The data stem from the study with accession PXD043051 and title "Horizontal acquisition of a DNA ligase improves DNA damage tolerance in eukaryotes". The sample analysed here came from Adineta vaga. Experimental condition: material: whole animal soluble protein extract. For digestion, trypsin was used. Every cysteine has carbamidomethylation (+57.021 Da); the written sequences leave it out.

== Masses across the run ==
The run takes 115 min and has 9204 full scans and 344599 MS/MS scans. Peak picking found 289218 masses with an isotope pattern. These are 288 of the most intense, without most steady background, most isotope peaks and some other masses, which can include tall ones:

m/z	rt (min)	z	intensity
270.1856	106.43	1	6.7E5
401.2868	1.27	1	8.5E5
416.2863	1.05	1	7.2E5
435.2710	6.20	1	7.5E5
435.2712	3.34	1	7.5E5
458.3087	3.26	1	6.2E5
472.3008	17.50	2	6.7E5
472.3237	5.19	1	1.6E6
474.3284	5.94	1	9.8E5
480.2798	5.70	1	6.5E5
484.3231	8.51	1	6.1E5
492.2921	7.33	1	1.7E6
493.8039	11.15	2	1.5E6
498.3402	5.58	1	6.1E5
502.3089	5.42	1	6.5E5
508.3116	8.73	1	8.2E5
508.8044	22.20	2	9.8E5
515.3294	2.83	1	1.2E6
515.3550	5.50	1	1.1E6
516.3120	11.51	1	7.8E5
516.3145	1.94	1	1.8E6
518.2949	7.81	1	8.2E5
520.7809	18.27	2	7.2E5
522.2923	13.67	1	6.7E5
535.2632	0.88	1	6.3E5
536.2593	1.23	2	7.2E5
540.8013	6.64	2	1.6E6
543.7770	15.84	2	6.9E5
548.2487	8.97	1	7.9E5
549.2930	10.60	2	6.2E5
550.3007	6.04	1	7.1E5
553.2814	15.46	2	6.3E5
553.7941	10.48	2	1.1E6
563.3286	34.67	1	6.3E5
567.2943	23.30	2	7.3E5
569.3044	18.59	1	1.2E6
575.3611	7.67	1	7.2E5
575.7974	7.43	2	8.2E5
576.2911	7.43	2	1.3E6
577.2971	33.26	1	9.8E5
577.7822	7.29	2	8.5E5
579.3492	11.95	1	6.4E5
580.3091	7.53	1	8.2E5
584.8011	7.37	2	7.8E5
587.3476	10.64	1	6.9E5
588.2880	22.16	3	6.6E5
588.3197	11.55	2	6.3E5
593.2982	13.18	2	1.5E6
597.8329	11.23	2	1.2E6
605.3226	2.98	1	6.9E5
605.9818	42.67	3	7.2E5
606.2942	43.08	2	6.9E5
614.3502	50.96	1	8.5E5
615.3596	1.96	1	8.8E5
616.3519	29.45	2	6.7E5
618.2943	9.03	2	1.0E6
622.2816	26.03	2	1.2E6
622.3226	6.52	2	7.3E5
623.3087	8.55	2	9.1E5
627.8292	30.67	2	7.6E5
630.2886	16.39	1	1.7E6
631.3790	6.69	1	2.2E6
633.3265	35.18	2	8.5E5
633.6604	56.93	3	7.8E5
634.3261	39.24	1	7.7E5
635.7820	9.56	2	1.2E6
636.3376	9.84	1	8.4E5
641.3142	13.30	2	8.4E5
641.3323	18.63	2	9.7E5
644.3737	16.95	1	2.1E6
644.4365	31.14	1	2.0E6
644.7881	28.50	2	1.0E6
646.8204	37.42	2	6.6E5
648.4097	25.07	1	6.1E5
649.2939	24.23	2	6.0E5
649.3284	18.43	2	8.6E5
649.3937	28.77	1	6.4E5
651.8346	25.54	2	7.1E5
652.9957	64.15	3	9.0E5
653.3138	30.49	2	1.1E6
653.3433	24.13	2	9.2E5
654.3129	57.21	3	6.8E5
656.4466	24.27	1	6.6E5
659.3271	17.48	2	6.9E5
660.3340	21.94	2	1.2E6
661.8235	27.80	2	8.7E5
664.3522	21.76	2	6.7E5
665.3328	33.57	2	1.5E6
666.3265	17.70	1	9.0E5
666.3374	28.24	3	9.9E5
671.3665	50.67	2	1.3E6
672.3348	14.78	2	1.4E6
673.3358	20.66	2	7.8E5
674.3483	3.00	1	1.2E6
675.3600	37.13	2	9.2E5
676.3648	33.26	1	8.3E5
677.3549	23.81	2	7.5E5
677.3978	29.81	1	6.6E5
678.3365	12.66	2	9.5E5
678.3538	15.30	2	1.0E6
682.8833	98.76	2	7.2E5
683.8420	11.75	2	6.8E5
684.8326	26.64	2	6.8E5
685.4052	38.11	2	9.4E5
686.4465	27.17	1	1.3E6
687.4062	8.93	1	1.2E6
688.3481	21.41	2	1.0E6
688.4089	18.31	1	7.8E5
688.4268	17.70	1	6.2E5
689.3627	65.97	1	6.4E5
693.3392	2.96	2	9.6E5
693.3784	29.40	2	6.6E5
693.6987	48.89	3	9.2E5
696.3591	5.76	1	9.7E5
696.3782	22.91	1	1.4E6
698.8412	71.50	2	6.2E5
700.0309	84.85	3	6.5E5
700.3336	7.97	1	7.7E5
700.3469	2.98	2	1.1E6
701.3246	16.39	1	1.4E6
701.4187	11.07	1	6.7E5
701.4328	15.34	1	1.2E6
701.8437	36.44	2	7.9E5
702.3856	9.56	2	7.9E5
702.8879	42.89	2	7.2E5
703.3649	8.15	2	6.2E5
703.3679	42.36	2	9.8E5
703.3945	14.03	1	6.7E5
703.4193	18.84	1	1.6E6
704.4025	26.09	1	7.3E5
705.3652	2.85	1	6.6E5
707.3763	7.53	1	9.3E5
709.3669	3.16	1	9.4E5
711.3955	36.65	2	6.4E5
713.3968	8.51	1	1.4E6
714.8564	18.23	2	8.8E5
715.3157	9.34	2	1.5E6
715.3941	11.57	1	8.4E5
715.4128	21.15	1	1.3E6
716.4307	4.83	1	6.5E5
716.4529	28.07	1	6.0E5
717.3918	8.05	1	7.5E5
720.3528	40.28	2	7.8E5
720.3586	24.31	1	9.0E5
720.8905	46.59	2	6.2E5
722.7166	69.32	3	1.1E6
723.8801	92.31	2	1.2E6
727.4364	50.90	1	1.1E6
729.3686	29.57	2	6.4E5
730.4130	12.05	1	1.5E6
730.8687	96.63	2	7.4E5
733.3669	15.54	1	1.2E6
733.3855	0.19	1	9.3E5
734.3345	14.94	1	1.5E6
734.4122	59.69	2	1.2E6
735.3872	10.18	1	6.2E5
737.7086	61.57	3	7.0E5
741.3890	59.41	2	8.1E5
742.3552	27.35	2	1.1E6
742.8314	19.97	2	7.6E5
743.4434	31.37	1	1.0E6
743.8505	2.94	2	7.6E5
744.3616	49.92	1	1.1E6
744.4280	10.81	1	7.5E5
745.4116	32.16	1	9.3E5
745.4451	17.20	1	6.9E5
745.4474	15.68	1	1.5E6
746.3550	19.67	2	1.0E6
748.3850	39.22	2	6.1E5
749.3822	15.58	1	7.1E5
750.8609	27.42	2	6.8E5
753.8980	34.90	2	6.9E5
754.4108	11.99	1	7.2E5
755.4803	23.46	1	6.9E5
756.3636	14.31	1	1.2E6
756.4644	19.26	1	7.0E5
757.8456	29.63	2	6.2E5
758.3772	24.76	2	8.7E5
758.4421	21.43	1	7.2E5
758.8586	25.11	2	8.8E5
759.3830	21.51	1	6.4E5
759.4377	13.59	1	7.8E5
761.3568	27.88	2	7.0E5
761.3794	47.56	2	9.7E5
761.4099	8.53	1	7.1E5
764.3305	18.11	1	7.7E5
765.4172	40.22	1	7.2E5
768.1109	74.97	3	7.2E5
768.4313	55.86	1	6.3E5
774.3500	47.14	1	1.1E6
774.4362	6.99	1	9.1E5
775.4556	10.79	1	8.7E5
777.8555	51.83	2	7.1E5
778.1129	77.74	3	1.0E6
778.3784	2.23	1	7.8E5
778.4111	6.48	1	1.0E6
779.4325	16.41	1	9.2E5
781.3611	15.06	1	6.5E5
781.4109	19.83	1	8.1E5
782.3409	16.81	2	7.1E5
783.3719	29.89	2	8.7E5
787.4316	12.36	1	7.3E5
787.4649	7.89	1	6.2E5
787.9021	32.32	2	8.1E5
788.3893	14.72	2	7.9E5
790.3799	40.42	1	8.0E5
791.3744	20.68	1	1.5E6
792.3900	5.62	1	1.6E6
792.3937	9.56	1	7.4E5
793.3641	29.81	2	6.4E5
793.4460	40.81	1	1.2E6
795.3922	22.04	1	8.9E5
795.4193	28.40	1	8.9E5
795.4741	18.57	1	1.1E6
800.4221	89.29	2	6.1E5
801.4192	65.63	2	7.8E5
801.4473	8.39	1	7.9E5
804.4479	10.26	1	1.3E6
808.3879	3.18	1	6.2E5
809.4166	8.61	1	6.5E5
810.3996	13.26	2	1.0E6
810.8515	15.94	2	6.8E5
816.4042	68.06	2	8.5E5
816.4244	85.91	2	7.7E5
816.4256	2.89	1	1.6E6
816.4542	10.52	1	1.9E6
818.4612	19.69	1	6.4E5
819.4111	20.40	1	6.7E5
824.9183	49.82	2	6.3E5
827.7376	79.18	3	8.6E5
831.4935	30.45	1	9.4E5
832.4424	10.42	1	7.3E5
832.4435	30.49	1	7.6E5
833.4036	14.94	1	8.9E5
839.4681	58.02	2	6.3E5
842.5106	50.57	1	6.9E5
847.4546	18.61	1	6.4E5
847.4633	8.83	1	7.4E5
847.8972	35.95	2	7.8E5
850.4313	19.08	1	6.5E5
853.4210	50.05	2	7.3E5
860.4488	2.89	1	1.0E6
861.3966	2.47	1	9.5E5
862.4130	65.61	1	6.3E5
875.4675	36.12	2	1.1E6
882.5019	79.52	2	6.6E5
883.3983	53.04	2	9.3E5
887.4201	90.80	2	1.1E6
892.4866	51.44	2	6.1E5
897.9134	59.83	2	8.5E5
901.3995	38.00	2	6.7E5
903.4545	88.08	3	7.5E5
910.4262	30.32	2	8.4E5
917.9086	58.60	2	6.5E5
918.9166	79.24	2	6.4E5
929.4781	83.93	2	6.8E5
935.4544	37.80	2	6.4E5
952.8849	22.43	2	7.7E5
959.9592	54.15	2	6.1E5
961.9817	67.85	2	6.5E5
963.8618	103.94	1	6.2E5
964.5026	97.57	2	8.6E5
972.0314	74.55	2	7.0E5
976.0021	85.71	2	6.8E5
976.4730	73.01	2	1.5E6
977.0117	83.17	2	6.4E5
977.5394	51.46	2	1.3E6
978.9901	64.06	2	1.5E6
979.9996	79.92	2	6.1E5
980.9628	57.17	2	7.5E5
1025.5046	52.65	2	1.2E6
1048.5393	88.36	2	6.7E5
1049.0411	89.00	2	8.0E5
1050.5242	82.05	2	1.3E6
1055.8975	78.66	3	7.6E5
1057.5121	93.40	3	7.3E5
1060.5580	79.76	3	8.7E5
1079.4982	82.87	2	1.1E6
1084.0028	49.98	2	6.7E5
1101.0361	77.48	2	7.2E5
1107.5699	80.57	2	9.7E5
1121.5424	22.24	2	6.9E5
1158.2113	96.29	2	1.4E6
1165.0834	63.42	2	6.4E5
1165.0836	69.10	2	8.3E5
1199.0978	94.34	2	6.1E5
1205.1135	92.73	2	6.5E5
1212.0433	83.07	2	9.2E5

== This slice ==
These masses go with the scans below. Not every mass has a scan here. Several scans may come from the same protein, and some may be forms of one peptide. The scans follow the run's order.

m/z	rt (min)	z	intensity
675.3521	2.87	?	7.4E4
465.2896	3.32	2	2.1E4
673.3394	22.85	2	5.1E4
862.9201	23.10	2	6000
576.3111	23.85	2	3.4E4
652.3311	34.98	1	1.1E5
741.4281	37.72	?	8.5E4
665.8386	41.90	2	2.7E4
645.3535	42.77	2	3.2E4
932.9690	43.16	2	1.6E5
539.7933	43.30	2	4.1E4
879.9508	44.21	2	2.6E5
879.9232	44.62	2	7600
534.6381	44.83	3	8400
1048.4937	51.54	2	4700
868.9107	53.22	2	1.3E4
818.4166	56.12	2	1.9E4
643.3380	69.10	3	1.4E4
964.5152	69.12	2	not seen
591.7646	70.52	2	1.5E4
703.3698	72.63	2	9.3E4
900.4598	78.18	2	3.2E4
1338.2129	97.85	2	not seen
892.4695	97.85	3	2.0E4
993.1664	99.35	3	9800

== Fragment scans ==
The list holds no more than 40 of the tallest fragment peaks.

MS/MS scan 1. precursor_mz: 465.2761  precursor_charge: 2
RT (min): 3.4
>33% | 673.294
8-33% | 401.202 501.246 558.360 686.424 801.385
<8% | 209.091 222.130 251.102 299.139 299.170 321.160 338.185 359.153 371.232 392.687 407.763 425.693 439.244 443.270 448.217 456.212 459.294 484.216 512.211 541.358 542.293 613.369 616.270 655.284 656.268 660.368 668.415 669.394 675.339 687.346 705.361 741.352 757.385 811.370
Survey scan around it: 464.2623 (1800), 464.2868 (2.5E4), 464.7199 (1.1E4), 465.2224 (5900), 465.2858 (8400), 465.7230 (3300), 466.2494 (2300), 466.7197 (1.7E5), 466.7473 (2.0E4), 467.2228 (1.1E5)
Identified fragments:
m/z 459.294: y4
m/z 558.360: y5
m/z 686.424: y6
m/z 407.763: y7 2+
m/z 542.293: b5
m/z 371.232: y3-NH3
m/z 669.394: y6-NH3
Proposed peptide: DKQVAQLK [good, 90%]
Source protein: Peptidase C50 domain-containing protein (IZO911_LOCUS18444, A0A814HU09, Adineta steineri)

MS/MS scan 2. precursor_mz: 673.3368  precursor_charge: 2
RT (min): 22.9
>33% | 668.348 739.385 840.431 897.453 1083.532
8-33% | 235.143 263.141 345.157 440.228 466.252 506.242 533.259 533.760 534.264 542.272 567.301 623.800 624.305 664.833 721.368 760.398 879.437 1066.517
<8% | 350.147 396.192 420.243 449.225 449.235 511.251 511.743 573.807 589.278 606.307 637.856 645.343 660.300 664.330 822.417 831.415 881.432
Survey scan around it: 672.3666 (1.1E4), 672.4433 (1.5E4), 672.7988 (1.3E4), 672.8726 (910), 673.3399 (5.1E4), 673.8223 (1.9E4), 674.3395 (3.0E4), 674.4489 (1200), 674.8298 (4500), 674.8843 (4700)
Identified fragments:
m/z 466.252: y4
m/z 567.301: y5
m/z 668.348: y6
m/z 739.385: y7
m/z 840.431: y8
m/z 897.453: y9
m/z 449.235: y9 2+
m/z 1083.532: y10
m/z 542.272: y10 2+
m/z 623.800: y11 2+
m/z 263.141: b2
m/z 449.225: b3
m/z 506.242: b4
m/z 721.368: y7-H2O
m/z 822.417: y8-H2O
m/z 879.437: y9-H2O
m/z 440.228: y9-H2O 2+
m/z 1066.517: y10-NH3
m/z 533.259: y10-H2O 2+
m/z 533.760: y10-NH3 2+
m/z 589.278: b5-H2O
m/z 235.143: a2
m/z 664.330: p-H2O 2+
m/z 664.833: p-NH3 2+
m/z 345.157: int(WGT)
m/z 350.147: int(YW)
m/z 534.264: y10-NH3 2+ isotope
m/z 624.305: y11 2+ isotope
Proposed peptide: VYWGTATTGRPH [firm, 99%]
Source protein: Tyrosine--tRNA ligase (IZO911_LOCUS36490, A0A815GWB6, Adineta steineri)

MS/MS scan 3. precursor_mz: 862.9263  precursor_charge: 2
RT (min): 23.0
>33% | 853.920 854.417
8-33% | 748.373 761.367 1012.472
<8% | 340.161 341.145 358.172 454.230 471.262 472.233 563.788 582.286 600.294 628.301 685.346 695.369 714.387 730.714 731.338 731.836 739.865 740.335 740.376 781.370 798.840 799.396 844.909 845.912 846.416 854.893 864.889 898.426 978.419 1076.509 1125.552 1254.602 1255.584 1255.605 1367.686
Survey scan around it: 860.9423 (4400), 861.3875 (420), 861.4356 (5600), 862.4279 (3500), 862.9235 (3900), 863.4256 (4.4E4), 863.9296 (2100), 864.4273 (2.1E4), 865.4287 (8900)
Identified fragments:
m/z 761.367: y6
m/z 898.426: y7
m/z 1012.472: y8
m/z 1125.552: y9
m/z 1254.602: y10
m/z 1367.686: y11
m/z 748.373: y12 2+
m/z 358.172: b3
m/z 471.262: b4
m/z 600.294: b5
m/z 739.865: y12-NH3 2+
m/z 340.161: b3-H2O
m/z 341.145: b3-NH3
m/z 454.230: b4-NH3
m/z 582.286: b5-H2O
m/z 695.369: b6-H2O
m/z 1076.509: b9-NH3
m/z 853.920: p-H2O 2+
m/z 854.417: p-NH3 2+
m/z 1255.605: y10 isotope
Proposed peptide: QTQIEINHEQDEIK [firm, 99%]
Source protein: Laminin subunit alpha-1 (JYZ213_LOCUS30457, A0A815BAG5, Adineta steineri)

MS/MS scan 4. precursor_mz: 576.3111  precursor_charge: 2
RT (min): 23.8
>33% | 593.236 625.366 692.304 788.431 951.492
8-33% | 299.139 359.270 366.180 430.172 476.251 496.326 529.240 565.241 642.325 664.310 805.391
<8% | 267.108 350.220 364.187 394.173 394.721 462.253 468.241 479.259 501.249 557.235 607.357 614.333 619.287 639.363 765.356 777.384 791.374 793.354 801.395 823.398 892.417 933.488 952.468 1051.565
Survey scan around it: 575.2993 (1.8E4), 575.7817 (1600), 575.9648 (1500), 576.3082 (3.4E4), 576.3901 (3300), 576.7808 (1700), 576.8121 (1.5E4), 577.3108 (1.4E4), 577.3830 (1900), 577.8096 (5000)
Identified fragments:
m/z 359.270: y3
m/z 496.326: y4
m/z 625.366: y5
m/z 788.431: y6
m/z 394.721: y6 2+
m/z 951.492: y7
m/z 476.251: y7 2+
m/z 364.187: b3
m/z 793.354: b6
m/z 892.417: b7
m/z 607.357: y5-H2O
m/z 933.488: y7-H2O
m/z 765.356: a6
m/z 267.108: int(EH)
m/z 350.220: int(HVI)
m/z 366.180: int(EHV)
m/z 430.172: int(YEH)
m/z 479.259: int(EHVI)
m/z 529.240: int(YEHV)
m/z 593.236: int(YYEH)
Proposed peptide: TVYYEHVIK [firm, 99%]
Source protein: Tyrosine--tRNA ligase (IZO911_LOCUS36490, A0A815GWB6, Adineta steineri)

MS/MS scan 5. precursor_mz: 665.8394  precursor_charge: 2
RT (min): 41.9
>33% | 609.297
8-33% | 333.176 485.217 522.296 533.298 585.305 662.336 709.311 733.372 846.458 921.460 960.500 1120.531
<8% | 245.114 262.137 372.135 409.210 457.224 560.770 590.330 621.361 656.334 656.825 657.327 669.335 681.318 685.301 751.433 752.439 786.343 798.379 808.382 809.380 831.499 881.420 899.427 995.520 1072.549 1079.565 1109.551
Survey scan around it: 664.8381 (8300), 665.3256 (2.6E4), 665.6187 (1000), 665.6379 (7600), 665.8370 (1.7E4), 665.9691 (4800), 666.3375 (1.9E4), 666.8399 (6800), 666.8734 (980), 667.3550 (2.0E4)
Identified fragments:
m/z 262.137: y2
m/z 333.176: y3
m/z 533.298: y5
m/z 662.336: y6
m/z 733.372: y7
m/z 846.458: y8
m/z 960.500: y9
m/z 1120.531: y10
m/z 560.770: y10 2+
m/z 609.297: y11 2+
m/z 485.217: b4
m/z 669.335: b6
m/z 798.379: b7
m/z 899.427: b8
m/z 245.114: y2-NH3
m/z 881.420: b8-H2O
m/z 457.224: a4
m/z 656.825: p-H2O 2+
m/z 657.327: p-NH3 2+
m/z 372.135: int(PCN)
m/z 685.301: int(PCNLAE)
Proposed peptide: LPCNLAETVADK [firm, 99%]
Source protein: Uncharacterized protein (EDS130_LOCUS12108, A0A814CTF8, Adineta ricciae)

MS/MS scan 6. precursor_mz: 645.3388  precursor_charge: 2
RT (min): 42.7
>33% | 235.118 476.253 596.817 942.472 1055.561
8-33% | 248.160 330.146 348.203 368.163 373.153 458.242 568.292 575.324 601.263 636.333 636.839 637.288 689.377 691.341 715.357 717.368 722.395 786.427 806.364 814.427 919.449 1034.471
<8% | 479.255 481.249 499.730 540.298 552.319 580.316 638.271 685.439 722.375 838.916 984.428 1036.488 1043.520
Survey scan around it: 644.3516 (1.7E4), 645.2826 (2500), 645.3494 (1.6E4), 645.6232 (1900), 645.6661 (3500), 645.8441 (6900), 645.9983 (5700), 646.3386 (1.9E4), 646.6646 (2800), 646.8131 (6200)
Identified fragments:
m/z 248.160: y2
m/z 476.253: y4
m/z 575.324: y5
m/z 722.395: y6
m/z 942.472: y8
m/z 1055.561: y9
m/z 596.817: y10 2+
m/z 235.118: b2
m/z 348.203: b3
m/z 568.292: b5
m/z 715.357: b6
m/z 814.427: b7
m/z 458.242: y4-H2O
m/z 786.427: a7
m/z 636.333: p-H2O 2+
m/z 330.146: int(PMT)
m/z 368.163: int(GYF)
m/z 481.249: int(IGYF)
m/z 636.839: p-H2O 2+ isotope
Proposed peptide: PHIGYFVPMTK [firm, 99%]
Source protein: Tyrosine--tRNA ligase (IZO911_LOCUS36490, A0A815GWB6, Adineta steineri)

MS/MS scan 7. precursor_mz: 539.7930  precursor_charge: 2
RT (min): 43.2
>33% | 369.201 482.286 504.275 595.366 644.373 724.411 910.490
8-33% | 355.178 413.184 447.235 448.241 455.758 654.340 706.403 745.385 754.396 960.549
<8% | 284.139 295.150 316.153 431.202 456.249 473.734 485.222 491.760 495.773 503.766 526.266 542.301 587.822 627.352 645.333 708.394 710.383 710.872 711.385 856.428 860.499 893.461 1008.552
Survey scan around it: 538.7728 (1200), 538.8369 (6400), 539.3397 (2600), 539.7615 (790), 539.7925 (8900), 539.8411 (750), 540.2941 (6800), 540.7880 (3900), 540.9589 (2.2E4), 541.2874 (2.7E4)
Identified fragments:
m/z 369.201: y3
m/z 482.286: y4
m/z 595.366: y5
m/z 724.411: y6
m/z 910.490: y7
m/z 504.275: y8 2+
m/z 355.178: b3
m/z 710.383: b6
m/z 295.150: y2-NH3
m/z 706.403: y6-H2O
m/z 893.461: y7-NH3
m/z 447.235: y7-NH3 2+
m/z 284.139: int(PW)
m/z 413.184: int(PWE)
m/z 526.266: int(PWEL)
m/z 542.301: int(WELL)
Proposed peptide: APWELLGHR [firm, 99%]
Source protein: Tyrosine--tRNA ligase (IZO911_LOCUS36490, A0A815GWB6, Adineta steineri)

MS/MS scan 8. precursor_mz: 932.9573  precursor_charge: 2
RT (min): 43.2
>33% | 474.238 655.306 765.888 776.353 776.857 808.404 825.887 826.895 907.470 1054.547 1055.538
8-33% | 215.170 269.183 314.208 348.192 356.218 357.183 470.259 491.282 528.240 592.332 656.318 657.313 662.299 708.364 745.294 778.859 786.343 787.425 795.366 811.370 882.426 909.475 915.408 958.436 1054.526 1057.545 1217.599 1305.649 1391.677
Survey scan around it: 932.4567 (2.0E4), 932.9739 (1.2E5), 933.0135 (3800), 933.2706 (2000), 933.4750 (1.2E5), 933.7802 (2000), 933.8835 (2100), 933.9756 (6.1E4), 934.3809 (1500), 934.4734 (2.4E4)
Identified fragments:
m/z 491.282: y4
m/z 592.332: y5
m/z 808.404: y7
m/z 907.470: y8
m/z 1054.547: y9
m/z 1217.599: y10
m/z 1391.677: y12
m/z 776.353: y13 2+
m/z 825.887: y14 2+
m/z 882.426: y15 2+
m/z 314.208: b3
m/z 474.238: b4
m/z 811.370: b7
m/z 958.436: b8
m/z 348.192: int(FVT)
m/z 776.857: y13 2+ isotope
Proposed peptide: TLVCSSYFVTDTDTKK [firm, 99%]
Source protein: Peptidase C50 domain-containing protein (IZO911_LOCUS18444, A0A814HU09, Adineta steineri)

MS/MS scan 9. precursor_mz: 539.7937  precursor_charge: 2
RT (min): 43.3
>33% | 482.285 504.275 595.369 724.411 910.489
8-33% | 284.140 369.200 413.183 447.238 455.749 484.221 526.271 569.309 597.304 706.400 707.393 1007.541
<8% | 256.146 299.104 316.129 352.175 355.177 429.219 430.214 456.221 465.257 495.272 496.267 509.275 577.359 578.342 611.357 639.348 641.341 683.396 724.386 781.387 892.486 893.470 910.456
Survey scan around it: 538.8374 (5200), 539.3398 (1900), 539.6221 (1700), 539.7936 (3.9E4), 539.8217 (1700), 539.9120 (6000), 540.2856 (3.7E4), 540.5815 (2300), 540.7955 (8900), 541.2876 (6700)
Same precursor as scan 7 and at about the same time. The peaks in common include scan 7's b3, y3, y4, y5, y6, y7 and y8 2+.
Identified fragments:
m/z 369.200: y3
m/z 482.285: y4
m/z 595.369: y5
m/z 724.411: y6
m/z 910.489: y7
m/z 455.749: y7 2+
m/z 1007.541: y8
m/z 504.275: y8 2+
m/z 355.177: b3
m/z 484.221: b4
m/z 597.304: b5
m/z 352.175: y3-NH3
m/z 465.257: y4-NH3
m/z 578.342: y5-NH3
m/z 706.400: y6-H2O
m/z 892.486: y7-H2O
m/z 893.470: y7-NH3
m/z 447.238: y7-NH3 2+
m/z 495.272: y8-H2O 2+
m/z 569.309: a5
m/z 256.146: int(PW-CO)
m/z 284.140: int(PW)
m/z 316.129: int(WE)
m/z 413.183: int(PWE)
m/z 526.271: int(PWEL)
m/z 639.348: int(PWELL)
Proposed peptide: APWELLGHR [firm, 99%]
Source protein: Tyrosine--tRNA ligase (IZO911_LOCUS36490, A0A815GWB6, Adineta steineri)

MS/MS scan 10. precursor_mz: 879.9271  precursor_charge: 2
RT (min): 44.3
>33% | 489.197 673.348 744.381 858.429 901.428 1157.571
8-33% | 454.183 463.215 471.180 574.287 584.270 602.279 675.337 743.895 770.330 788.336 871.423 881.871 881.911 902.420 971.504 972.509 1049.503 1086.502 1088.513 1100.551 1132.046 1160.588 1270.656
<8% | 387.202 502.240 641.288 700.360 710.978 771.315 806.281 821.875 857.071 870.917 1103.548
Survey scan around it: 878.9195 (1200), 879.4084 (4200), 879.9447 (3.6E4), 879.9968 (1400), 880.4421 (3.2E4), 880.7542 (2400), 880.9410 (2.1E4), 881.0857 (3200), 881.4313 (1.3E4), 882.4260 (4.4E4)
Identified fragments:
m/z 463.215: y3
m/z 673.348: y5
m/z 744.381: y6
m/z 858.429: y7
m/z 971.504: y8
m/z 1100.551: y9
m/z 1157.571: y10
m/z 1270.656: y11
m/z 489.197: b5
m/z 602.279: b6
m/z 788.336: b8
m/z 901.428: b9
m/z 1086.502: b11
m/z 471.180: b5-H2O
m/z 584.270: b6-H2O
m/z 641.288: b7-H2O
m/z 770.330: b8-H2O
m/z 771.315: b8-NH3
m/z 574.287: a6
m/z 870.917: p-H2O 2+
m/z 871.423: p-NH3 2+
Proposed peptide: TGDSQIGEINAPICQR [firm, 99%]
Source protein: Laminin subunit alpha-1 (JYZ213_LOCUS30457, A0A815BAG5, Adineta steineri)

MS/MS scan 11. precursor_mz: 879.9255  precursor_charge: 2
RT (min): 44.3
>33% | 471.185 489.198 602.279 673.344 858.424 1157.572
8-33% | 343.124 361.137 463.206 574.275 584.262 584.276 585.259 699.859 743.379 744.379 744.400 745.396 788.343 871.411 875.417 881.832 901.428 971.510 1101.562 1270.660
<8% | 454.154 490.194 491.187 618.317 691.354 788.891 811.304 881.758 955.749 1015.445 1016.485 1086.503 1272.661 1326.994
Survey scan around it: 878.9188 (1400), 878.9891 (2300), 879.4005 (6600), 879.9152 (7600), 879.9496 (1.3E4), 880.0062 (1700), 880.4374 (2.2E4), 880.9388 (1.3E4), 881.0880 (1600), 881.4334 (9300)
The same precursor as scan 10 and at about the same time. The peaks in common include that scan's b11, y3, y5, y6, y7, y8, y10 and y11.
Identified fragments:
m/z 463.206: y3
m/z 673.344: y5
m/z 744.379: y6
m/z 858.424: y7
m/z 971.510: y8
m/z 1157.572: y10
m/z 1270.660: y11
m/z 699.859: y12 2+
m/z 743.379: y13 2+
m/z 361.137: b4
m/z 489.198: b5
m/z 602.279: b6
m/z 788.343: b8
m/z 901.428: b9
m/z 1086.503: b11
m/z 691.354: y12-NH3 2+
m/z 343.124: b4-H2O
m/z 471.185: b5-H2O
m/z 584.262: b6-H2O
m/z 585.259: b6-NH3
m/z 871.411: p-NH3 2+
Proposed peptide: TGDSQIGEINAPICQR [firm, 99%]
Source protein: Laminin subunit alpha-1 (JYZ213_LOCUS30457, A0A815BAG5, Adineta steineri)

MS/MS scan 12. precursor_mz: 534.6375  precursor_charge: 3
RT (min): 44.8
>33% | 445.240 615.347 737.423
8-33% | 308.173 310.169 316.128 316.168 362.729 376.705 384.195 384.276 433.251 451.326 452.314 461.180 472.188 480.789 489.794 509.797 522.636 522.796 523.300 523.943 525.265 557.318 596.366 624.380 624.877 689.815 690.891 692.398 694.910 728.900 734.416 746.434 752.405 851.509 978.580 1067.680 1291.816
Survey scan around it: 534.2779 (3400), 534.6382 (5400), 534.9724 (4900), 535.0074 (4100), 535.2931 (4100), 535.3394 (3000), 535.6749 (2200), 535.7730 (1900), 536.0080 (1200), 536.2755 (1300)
Identified fragments: none made
Proposed peptide: no confident match

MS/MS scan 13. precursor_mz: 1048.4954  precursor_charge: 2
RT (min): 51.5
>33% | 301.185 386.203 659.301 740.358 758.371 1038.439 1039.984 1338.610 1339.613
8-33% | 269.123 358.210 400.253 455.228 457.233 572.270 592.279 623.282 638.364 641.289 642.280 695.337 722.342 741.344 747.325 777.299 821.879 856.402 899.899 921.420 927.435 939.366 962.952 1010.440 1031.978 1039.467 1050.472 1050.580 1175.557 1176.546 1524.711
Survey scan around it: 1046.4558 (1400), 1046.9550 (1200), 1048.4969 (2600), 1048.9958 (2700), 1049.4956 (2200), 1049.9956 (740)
Identified fragments:
m/z 301.185: y3
m/z 400.253: y4
m/z 638.364: y6
m/z 927.435: y8
m/z 1175.557: y10
m/z 1338.610: y11
m/z 1524.711: y13
m/z 386.203: b4
m/z 457.233: b5
m/z 572.270: b6
m/z 659.301: b7
m/z 758.371: b8
m/z 921.420: b9
m/z 269.123: b3-H2O
m/z 641.289: b7-H2O
m/z 642.280: b7-NH3
m/z 740.358: b8-H2O
m/z 741.344: b8-NH3
m/z 358.210: a4
m/z 1039.467: p-H2O 2+
m/z 1039.984: p-NH3 2+
m/z 1339.613: y11 isotope
Proposed peptide: ATNVADSVYTFCETHVPGK [firm, 99%]
Source protein: Uncharacterized protein (EDS130_LOCUS12108, A0A814CTF8, Adineta ricciae)

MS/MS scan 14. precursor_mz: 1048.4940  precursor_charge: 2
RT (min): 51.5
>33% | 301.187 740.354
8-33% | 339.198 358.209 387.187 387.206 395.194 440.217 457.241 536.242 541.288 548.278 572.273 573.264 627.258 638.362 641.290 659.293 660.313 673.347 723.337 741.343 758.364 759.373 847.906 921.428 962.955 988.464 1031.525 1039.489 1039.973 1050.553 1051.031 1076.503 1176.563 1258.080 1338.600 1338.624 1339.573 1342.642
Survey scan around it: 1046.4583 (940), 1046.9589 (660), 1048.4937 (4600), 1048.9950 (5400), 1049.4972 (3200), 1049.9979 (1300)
The same precursor as scan 13 and at about the same time. Shared peaks include that scan's b5, b6, b7, b8, b9, y3, y6 and y11.
Identified fragments:
m/z 301.187: y3
m/z 638.362: y6
m/z 1338.624: y11
m/z 457.241: b5
m/z 572.273: b6
m/z 659.293: b7
m/z 758.364: b8
m/z 921.428: b9
m/z 440.217: b5-NH3
m/z 641.290: b7-H2O
m/z 740.354: b8-H2O
m/z 741.343: b8-NH3
m/z 1039.489: p-H2O 2+
m/z 1039.973: p-NH3 2+
Proposed peptide: ATNVADSVYTFCETHVPGK [good, 90%]
Source protein: Uncharacterized protein (EDS130_LOCUS12108, A0A814CTF8, Adineta ricciae)

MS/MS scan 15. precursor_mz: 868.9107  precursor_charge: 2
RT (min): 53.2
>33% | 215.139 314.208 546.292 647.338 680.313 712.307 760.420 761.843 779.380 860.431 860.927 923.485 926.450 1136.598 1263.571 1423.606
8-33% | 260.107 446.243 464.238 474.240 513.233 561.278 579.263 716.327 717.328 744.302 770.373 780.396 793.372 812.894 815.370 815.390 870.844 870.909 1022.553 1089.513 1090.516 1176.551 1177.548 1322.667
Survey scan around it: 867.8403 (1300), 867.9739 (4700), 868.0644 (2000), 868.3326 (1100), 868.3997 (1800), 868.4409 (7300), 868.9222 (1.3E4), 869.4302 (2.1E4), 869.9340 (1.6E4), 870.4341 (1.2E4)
Relative to scan 8, this peptide measures about 128.09 Da lighter. Recurring here: that scan's b3 and b4. Moved by the same mass: that scan's y5 to 464.238 (y4 here), y7 to 680.313 (y6 here), y8 to 779.380 (y7 here), y9 to 926.450 (y8 here), y10 to 1089.513 (y9 here).
Identified fragments:
m/z 464.238: y4
m/z 579.263: y5
m/z 680.313: y6
m/z 779.380: y7
m/z 926.450: y8
m/z 1089.513: y9
m/z 1176.551: y10
m/z 1263.571: y11
m/z 1423.606: y12
m/z 712.307: y12 2+
m/z 761.843: y13 2+
m/z 215.139: b2
m/z 314.208: b3
m/z 474.240: b4
m/z 561.278: b5
m/z 446.243: a4
m/z 260.107: int(VC)
m/z 1177.548: y10 isotope
Proposed peptide: TLVCSSYFVTDTDTK [firm, 99%]
Source protein: Peptidase C50 domain-containing protein (IZO911_LOCUS18444, A0A814HU09, Adineta steineri)

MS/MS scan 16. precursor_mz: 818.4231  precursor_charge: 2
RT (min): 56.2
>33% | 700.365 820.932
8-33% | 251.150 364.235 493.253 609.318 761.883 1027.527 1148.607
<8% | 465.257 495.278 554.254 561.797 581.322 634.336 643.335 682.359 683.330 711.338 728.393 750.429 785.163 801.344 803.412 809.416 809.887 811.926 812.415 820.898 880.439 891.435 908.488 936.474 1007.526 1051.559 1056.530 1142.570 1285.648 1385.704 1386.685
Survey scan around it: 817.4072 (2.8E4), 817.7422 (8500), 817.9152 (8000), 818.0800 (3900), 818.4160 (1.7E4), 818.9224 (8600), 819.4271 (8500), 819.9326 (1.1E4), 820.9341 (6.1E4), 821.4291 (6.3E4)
Identified fragments:
m/z 700.365: y7
m/z 1027.527: y10
m/z 1385.704: y13
m/z 761.883: y14 2+
m/z 251.150: b2
m/z 364.235: b3
m/z 495.278: b4
m/z 609.318: b5
m/z 936.474: b8
m/z 682.359: y7-H2O
m/z 683.330: y7-NH3
m/z 581.322: a5
m/z 908.488: a8
m/z 809.416: p-H2O 2+
m/z 554.254: int(PGLNGD)
Proposed peptide: IHLMNPMVPGLNGDK [good, 90%]
Source protein: Tyrosine--tRNA ligase (IZO911_LOCUS36490, A0A815GWB6, Adineta steineri)

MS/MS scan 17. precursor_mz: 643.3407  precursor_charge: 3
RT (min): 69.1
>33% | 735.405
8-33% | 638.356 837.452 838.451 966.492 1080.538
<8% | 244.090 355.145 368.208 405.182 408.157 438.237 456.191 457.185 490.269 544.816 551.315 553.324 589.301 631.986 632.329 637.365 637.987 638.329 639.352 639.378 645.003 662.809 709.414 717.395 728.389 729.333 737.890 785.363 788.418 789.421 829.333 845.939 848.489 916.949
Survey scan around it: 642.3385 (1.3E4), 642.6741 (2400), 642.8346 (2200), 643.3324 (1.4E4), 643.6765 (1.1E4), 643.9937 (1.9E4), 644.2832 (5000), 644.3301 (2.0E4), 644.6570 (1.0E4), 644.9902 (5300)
Identified fragments:
m/z 438.237: y4
m/z 551.315: y5
m/z 638.356: y6
m/z 735.405: y7
m/z 368.208: y7 2+
m/z 848.489: y8
m/z 637.365: b5
m/z 837.452: b7
m/z 966.492: b8
m/z 1080.538: b9
m/z 717.395: y7-H2O
m/z 589.301: int(PSLGYA)
Proposed peptide: KIFTFAEENLPSLGYAK [firm, 99%]
Source protein: Tyrosine--tRNA ligase (IZO911_LOCUS36490, A0A815GWB6, Adineta steineri)

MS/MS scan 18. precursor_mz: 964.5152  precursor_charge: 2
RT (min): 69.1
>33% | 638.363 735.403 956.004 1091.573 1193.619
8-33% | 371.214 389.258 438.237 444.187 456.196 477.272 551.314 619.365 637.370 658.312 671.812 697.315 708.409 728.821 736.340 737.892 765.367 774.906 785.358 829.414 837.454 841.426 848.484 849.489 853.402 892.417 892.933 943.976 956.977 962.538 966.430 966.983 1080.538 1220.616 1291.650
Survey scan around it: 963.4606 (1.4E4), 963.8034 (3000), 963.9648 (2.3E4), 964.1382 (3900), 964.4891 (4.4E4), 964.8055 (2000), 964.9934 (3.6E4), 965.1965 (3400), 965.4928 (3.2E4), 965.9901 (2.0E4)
Same neutral mass as scan 17, at another charge and at about the same time. Recurring here: scan 17's b5, b7, b9, y4, y5, y6, y7 and y8.
Identified fragments:
m/z 438.237: y4
m/z 551.314: y5
m/z 638.363: y6
m/z 735.403: y7
m/z 848.484: y8
m/z 962.538: y9
m/z 1091.573: y10
m/z 1220.616: y11
m/z 1291.650: y12
m/z 389.258: b3
m/z 637.370: b5
m/z 708.409: b6
m/z 837.454: b7
m/z 1080.538: b9
m/z 1193.619: b10
m/z 619.365: b5-H2O
m/z 956.004: p-NH3 2+
Proposed peptide: KIFTFAEENLPSLGYAK [firm, 99%]
Source protein: Tyrosine--tRNA ligase (IZO911_LOCUS36490, A0A815GWB6, Adineta steineri)

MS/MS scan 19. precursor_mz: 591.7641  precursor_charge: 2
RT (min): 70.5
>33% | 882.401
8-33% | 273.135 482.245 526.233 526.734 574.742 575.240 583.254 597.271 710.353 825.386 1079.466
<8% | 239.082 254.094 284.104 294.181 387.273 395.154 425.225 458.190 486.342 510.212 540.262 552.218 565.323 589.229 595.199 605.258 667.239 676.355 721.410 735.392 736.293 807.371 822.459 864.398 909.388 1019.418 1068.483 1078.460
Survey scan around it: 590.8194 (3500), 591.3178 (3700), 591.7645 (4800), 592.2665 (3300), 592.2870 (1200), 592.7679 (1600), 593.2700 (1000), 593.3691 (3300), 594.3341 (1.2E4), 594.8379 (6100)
Identified fragments:
m/z 294.181: y2
m/z 425.225: y3
m/z 482.245: y4
m/z 597.271: y5
m/z 710.353: y6
m/z 825.386: y7
m/z 882.401: y8
m/z 1068.483: y9
m/z 807.371: y7-H2O
m/z 864.398: y8-H2O
m/z 526.233: y9-NH3 2+
m/z 284.104: b2-NH3
m/z 273.135: a2
m/z 583.254: p-NH3 2+
m/z 526.734: y9-NH3 2+ isotope
Proposed peptide: NWGDLDGMFK [firm, 99%]
Source protein: CS domain-containing protein (XAT740_LOCUS13625, A0A814HHR1, Adineta ricciae)

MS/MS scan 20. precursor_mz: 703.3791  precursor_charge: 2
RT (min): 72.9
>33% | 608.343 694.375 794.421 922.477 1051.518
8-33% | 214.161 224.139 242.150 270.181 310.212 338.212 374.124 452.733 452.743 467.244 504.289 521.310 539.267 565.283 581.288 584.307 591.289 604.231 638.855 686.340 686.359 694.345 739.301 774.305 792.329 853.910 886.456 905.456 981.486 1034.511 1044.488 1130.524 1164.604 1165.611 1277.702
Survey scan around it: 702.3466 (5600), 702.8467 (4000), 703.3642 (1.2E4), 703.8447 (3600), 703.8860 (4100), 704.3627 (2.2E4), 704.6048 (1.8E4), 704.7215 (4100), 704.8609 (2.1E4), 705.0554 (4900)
Identified fragments:
m/z 521.310: y4
m/z 608.343: y5
m/z 794.421: y6
m/z 922.477: y7
m/z 1051.518: y8
m/z 1164.604: y9
m/z 1277.702: y10
m/z 242.150: b2
m/z 504.289: y4-NH3
m/z 905.456: y7-NH3
m/z 452.733: y7-H2O 2+
m/z 1034.511: y8-NH3
m/z 224.139: b2-H2O
m/z 338.212: b3-NH3
m/z 467.244: b4-NH3
m/z 981.486: b8-H2O
m/z 694.375: p-H2O 2+
m/z 1165.611: y9 isotope
Proposed peptide: QIIEQWSNFIK [fair, 65%] or QLIEQWSNFIK [speculative, 30%]
These differ only by I and L, which have the same mass.
Source protein: Glycerol-3-phosphate dehydrogenase (OXD698_LOCUS12813, A0A818V7U7, Adineta steineri)

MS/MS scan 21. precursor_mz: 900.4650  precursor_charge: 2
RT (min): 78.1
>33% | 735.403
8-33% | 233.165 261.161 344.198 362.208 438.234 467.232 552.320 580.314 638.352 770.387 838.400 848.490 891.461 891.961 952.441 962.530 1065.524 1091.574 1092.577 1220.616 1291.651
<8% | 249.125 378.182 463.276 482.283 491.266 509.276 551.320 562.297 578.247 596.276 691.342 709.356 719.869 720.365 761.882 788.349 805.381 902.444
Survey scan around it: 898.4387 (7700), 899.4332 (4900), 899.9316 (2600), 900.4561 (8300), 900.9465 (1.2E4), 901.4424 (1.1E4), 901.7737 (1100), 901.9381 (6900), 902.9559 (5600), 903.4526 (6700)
Compared with scan 17, the neutral mass is about 128.08 Da lighter. Recurring here: that scan's y4, y5, y6, y7 and y8. Shifted by that mass: scan 17's b5 to 509.276 (b4 here), b7 to 709.356 (b6 here), b8 to 838.400 (b7 here), b9 to 952.441 (b8 here).
Identified fragments:
m/z 438.234: y4
m/z 551.320: y5
m/z 638.352: y6
m/z 735.403: y7
m/z 848.490: y8
m/z 962.530: y9
m/z 1091.574: y10
m/z 1220.616: y11
m/z 1291.651: y12
m/z 719.869: y13 2+
m/z 770.387: y14 2+
m/z 261.161: b2
m/z 362.208: b3
m/z 509.276: b4
m/z 580.314: b5
m/z 709.356: b6
m/z 838.400: b7
m/z 952.441: b8
m/z 1065.524: b9
m/z 761.882: y14-NH3 2+
m/z 344.198: b3-H2O
m/z 491.266: b4-H2O
m/z 562.297: b5-H2O
m/z 691.342: b6-H2O
m/z 233.165: a2
m/z 552.320: a5
m/z 891.461: p-H2O 2+
m/z 249.125: int(FT)
m/z 467.232: int(FTFA)
m/z 720.365: y13 2+ isotope
m/z 891.961: p-H2O 2+ isotope
m/z 1092.577: y10 isotope
Proposed peptide: IFTFAEENLPSLGYAK [firm, 99%]
Source protein: Tyrosine--tRNA ligase (IZO911_LOCUS36490, A0A815GWB6, Adineta steineri)

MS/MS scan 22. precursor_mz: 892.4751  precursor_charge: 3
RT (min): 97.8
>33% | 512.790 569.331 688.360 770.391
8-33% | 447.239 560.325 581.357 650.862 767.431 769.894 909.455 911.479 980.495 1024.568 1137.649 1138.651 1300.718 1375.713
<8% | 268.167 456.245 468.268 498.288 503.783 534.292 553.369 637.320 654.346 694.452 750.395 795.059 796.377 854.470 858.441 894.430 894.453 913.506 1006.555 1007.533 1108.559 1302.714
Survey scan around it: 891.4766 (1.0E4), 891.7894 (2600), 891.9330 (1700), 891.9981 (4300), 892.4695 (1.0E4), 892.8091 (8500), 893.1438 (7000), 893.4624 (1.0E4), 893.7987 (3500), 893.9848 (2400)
Identified fragments:
m/z 796.377: y6
m/z 909.455: y7
m/z 980.495: y8
m/z 1108.559: y9
m/z 1375.713: y12
m/z 688.360: y12 2+
m/z 769.894: y13 2+
m/z 654.346: b6
m/z 767.431: b7
m/z 854.470: b8
m/z 911.479: b9
m/z 1024.568: b10
m/z 1137.649: b11
m/z 1300.718: b12
m/z 534.292: y4-H2O
m/z 637.320: b6-NH3
m/z 750.395: b7-NH3
m/z 894.453: b9-NH3
m/z 1006.555: b10-H2O
m/z 1007.533: b10-NH3
m/z 268.167: int(PGL)
m/z 1138.651: b11 isotope
Proposed peptide: QVESPLLSGLLYPGLQALDEEYLK [good, 90%]
Source protein: a variant or close relative of Tyrosine--tRNA ligase (IZO911_LOCUS36490, A0A815GWB6, Adineta steineri)

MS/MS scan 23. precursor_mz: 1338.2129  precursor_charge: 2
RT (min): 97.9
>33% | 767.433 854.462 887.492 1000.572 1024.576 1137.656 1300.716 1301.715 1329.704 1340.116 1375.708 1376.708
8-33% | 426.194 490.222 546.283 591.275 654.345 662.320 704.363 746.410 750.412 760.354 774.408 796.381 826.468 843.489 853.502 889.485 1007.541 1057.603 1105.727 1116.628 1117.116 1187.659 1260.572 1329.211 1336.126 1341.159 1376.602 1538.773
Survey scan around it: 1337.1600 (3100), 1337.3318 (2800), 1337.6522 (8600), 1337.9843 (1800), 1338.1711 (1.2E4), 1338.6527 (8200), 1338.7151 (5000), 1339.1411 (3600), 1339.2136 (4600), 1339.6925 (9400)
Same neutral mass as scan 22, in a different charge state and at about the same time. Shared peaks include scan 22's b6, b7, b8, b10, b11, b12, y6 and y12.
Identified fragments:
m/z 796.381: y6
m/z 1375.708: y12
m/z 1538.773: y13
m/z 1116.628: y20 2+
m/z 654.345: b6
m/z 767.433: b7
m/z 854.462: b8
m/z 1024.576: b10
m/z 1137.656: b11
m/z 1300.716: b12
m/z 426.194: b4-H2O
m/z 750.412: b7-NH3
m/z 1007.541: b10-NH3
m/z 826.468: a8
m/z 1329.211: p-H2O 2+
m/z 1329.704: p-NH3 2+
m/z 1301.715: b12 isotope
m/z 1376.708: y12 isotope
Proposed peptide: QVESPLLSGLLYPGLQALDEEYLK [good, 90%]
Source protein: a variant or close relative of Tyrosine--tRNA ligase (IZO911_LOCUS36490, A0A815GWB6, Adineta steineri)

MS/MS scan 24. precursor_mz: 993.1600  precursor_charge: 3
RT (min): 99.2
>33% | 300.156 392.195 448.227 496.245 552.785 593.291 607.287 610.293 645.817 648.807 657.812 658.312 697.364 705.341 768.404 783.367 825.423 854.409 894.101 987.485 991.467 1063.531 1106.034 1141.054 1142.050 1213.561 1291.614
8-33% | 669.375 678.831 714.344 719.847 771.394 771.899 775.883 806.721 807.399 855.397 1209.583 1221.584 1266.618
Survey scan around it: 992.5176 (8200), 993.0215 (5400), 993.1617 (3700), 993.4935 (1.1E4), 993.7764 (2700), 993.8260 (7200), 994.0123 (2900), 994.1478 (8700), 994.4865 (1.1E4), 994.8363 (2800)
Identified fragments:
m/z 392.195: y3
m/z 783.367: y6
m/z 854.409: y7
m/z 991.467: y8
m/z 496.245: y8 2+
m/z 552.785: y9 2+
m/z 610.293: y10 2+
m/z 645.817: y11 2+
m/z 775.883: y13 2+
m/z 1141.054: y20 2+
m/z 1209.583: y21 2+
m/z 300.156: b3
m/z 697.364: b6
m/z 768.404: b7
m/z 825.423: b8
m/z 1213.561: b11
m/z 607.287: b11 2+
m/z 657.812: b12 2+
m/z 714.344: b13 2+
m/z 648.807: b12-H2O 2+
m/z 705.341: b13-H2O 2+
m/z 669.375: a6
m/z 987.485: p-NH3 3+
m/z 658.312: b12 2+ isotope
Proposed peptide: IADFLHAGCEVTILFADLHAYLDNMK [firm, 99%]
Source protein: Tyrosine--tRNA ligase (IZO911_LOCUS36490, A0A815GWB6, Adineta steineri)

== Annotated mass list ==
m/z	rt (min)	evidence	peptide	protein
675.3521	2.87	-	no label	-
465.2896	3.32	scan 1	DKQVAQLK	Peptidase C50 domain-containing protein (A0A814HU09)
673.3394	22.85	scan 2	VYWGTATTGRPH	Tyrosine--tRNA ligase (A0A815GWB6)
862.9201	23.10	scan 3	QTQIEINHEQDEIK	Laminin subunit alpha-1 (A0A815BAG5)
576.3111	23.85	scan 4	TVYYEHVIK	Tyrosine--tRNA ligase (A0A815GWB6)
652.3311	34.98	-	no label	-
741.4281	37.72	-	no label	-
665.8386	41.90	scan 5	LPCNLAETVADK	Uncharacterized protein (A0A814CTF8)
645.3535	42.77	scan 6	PHIGYFVPMTK	Tyrosine--tRNA ligase (A0A815GWB6)
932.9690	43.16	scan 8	TLVCSSYFVTDTDTKK	Peptidase C50 domain-containing protein (A0A814HU09)
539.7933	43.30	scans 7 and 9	APWELLGHR	Tyrosine--tRNA ligase (A0A815GWB6)
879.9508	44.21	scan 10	TGDSQIGEINAPICQR	Laminin subunit alpha-1 (A0A815BAG5)
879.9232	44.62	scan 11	TGDSQIGEINAPICQR	Laminin subunit alpha-1 (A0A815BAG5)
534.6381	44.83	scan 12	no label	-
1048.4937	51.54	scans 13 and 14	ATNVADSVYTFCETHVPGK	Uncharacterized protein (A0A814CTF8)
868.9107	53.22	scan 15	TLVCSSYFVTDTDTK	Peptidase C50 domain-containing protein (A0A814HU09)
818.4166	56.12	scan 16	IHLMNPMVPGLNGDK	Tyrosine--tRNA ligase (A0A815GWB6)
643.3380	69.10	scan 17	KIFTFAEENLPSLGYAK	Tyrosine--tRNA ligase (A0A815GWB6)
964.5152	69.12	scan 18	KIFTFAEENLPSLGYAK	Tyrosine--tRNA ligase (A0A815GWB6)
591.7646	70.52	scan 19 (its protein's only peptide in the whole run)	NWGDLDGMFK	CS domain-containing protein (A0A814HHR1) (rests on one peptide)
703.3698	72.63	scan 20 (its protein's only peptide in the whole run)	QIIEQWSNFIK (I or L uncertain)	Glycerol-3-phosphate dehydrogenase (A0A818V7U7) (rests on one peptide)
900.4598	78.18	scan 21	IFTFAEENLPSLGYAK	Tyrosine--tRNA ligase (A0A815GWB6)
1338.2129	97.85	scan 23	QVESPLLSGLLYPGLQALDEEYLK	a variant or close relative of Tyrosine--tRNA ligase (A0A815GWB6)
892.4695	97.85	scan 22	QVESPLLSGLLYPGLQALDEEYLK	a variant or close relative of Tyrosine--tRNA ligase (A0A815GWB6)
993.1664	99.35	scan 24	IADFLHAGCEVTILFADLHAYLDNMK	Tyrosine--tRNA ligase (A0A815GWB6)

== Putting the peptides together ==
- Scans 1, 8 and 15: 3 peptides of Peptidase C50 domain-containing protein (IZO911_LOCUS18444, A0A814HU09, Adineta steineri). These scans cover residues 401-416 and 532-539 of its 1990 residues.
- Scans 2, 4, 6, 7, 9, 16, 17, 18, 21, 22, 23 and 24: 9 peptides of Tyrosine--tRNA ligase (IZO911_LOCUS36490, A0A815GWB6, Adineta steineri) or of its close relatives.
- Scans 3, 10 and 11: 2 peptides of Laminin subunit alpha-1 (JYZ213_LOCUS30457, A0A815BAG5, Adineta steineri). These scans cover residues 1309-1324 and 2279-2292 of its 3798 residues.
- Scans 5, 13 and 14: 2 peptides of Uncharacterized protein (EDS130_LOCUS12108, A0A814CTF8, Adineta ricciae). These scans cover residues 39-50 and 142-160 of its 398 residues.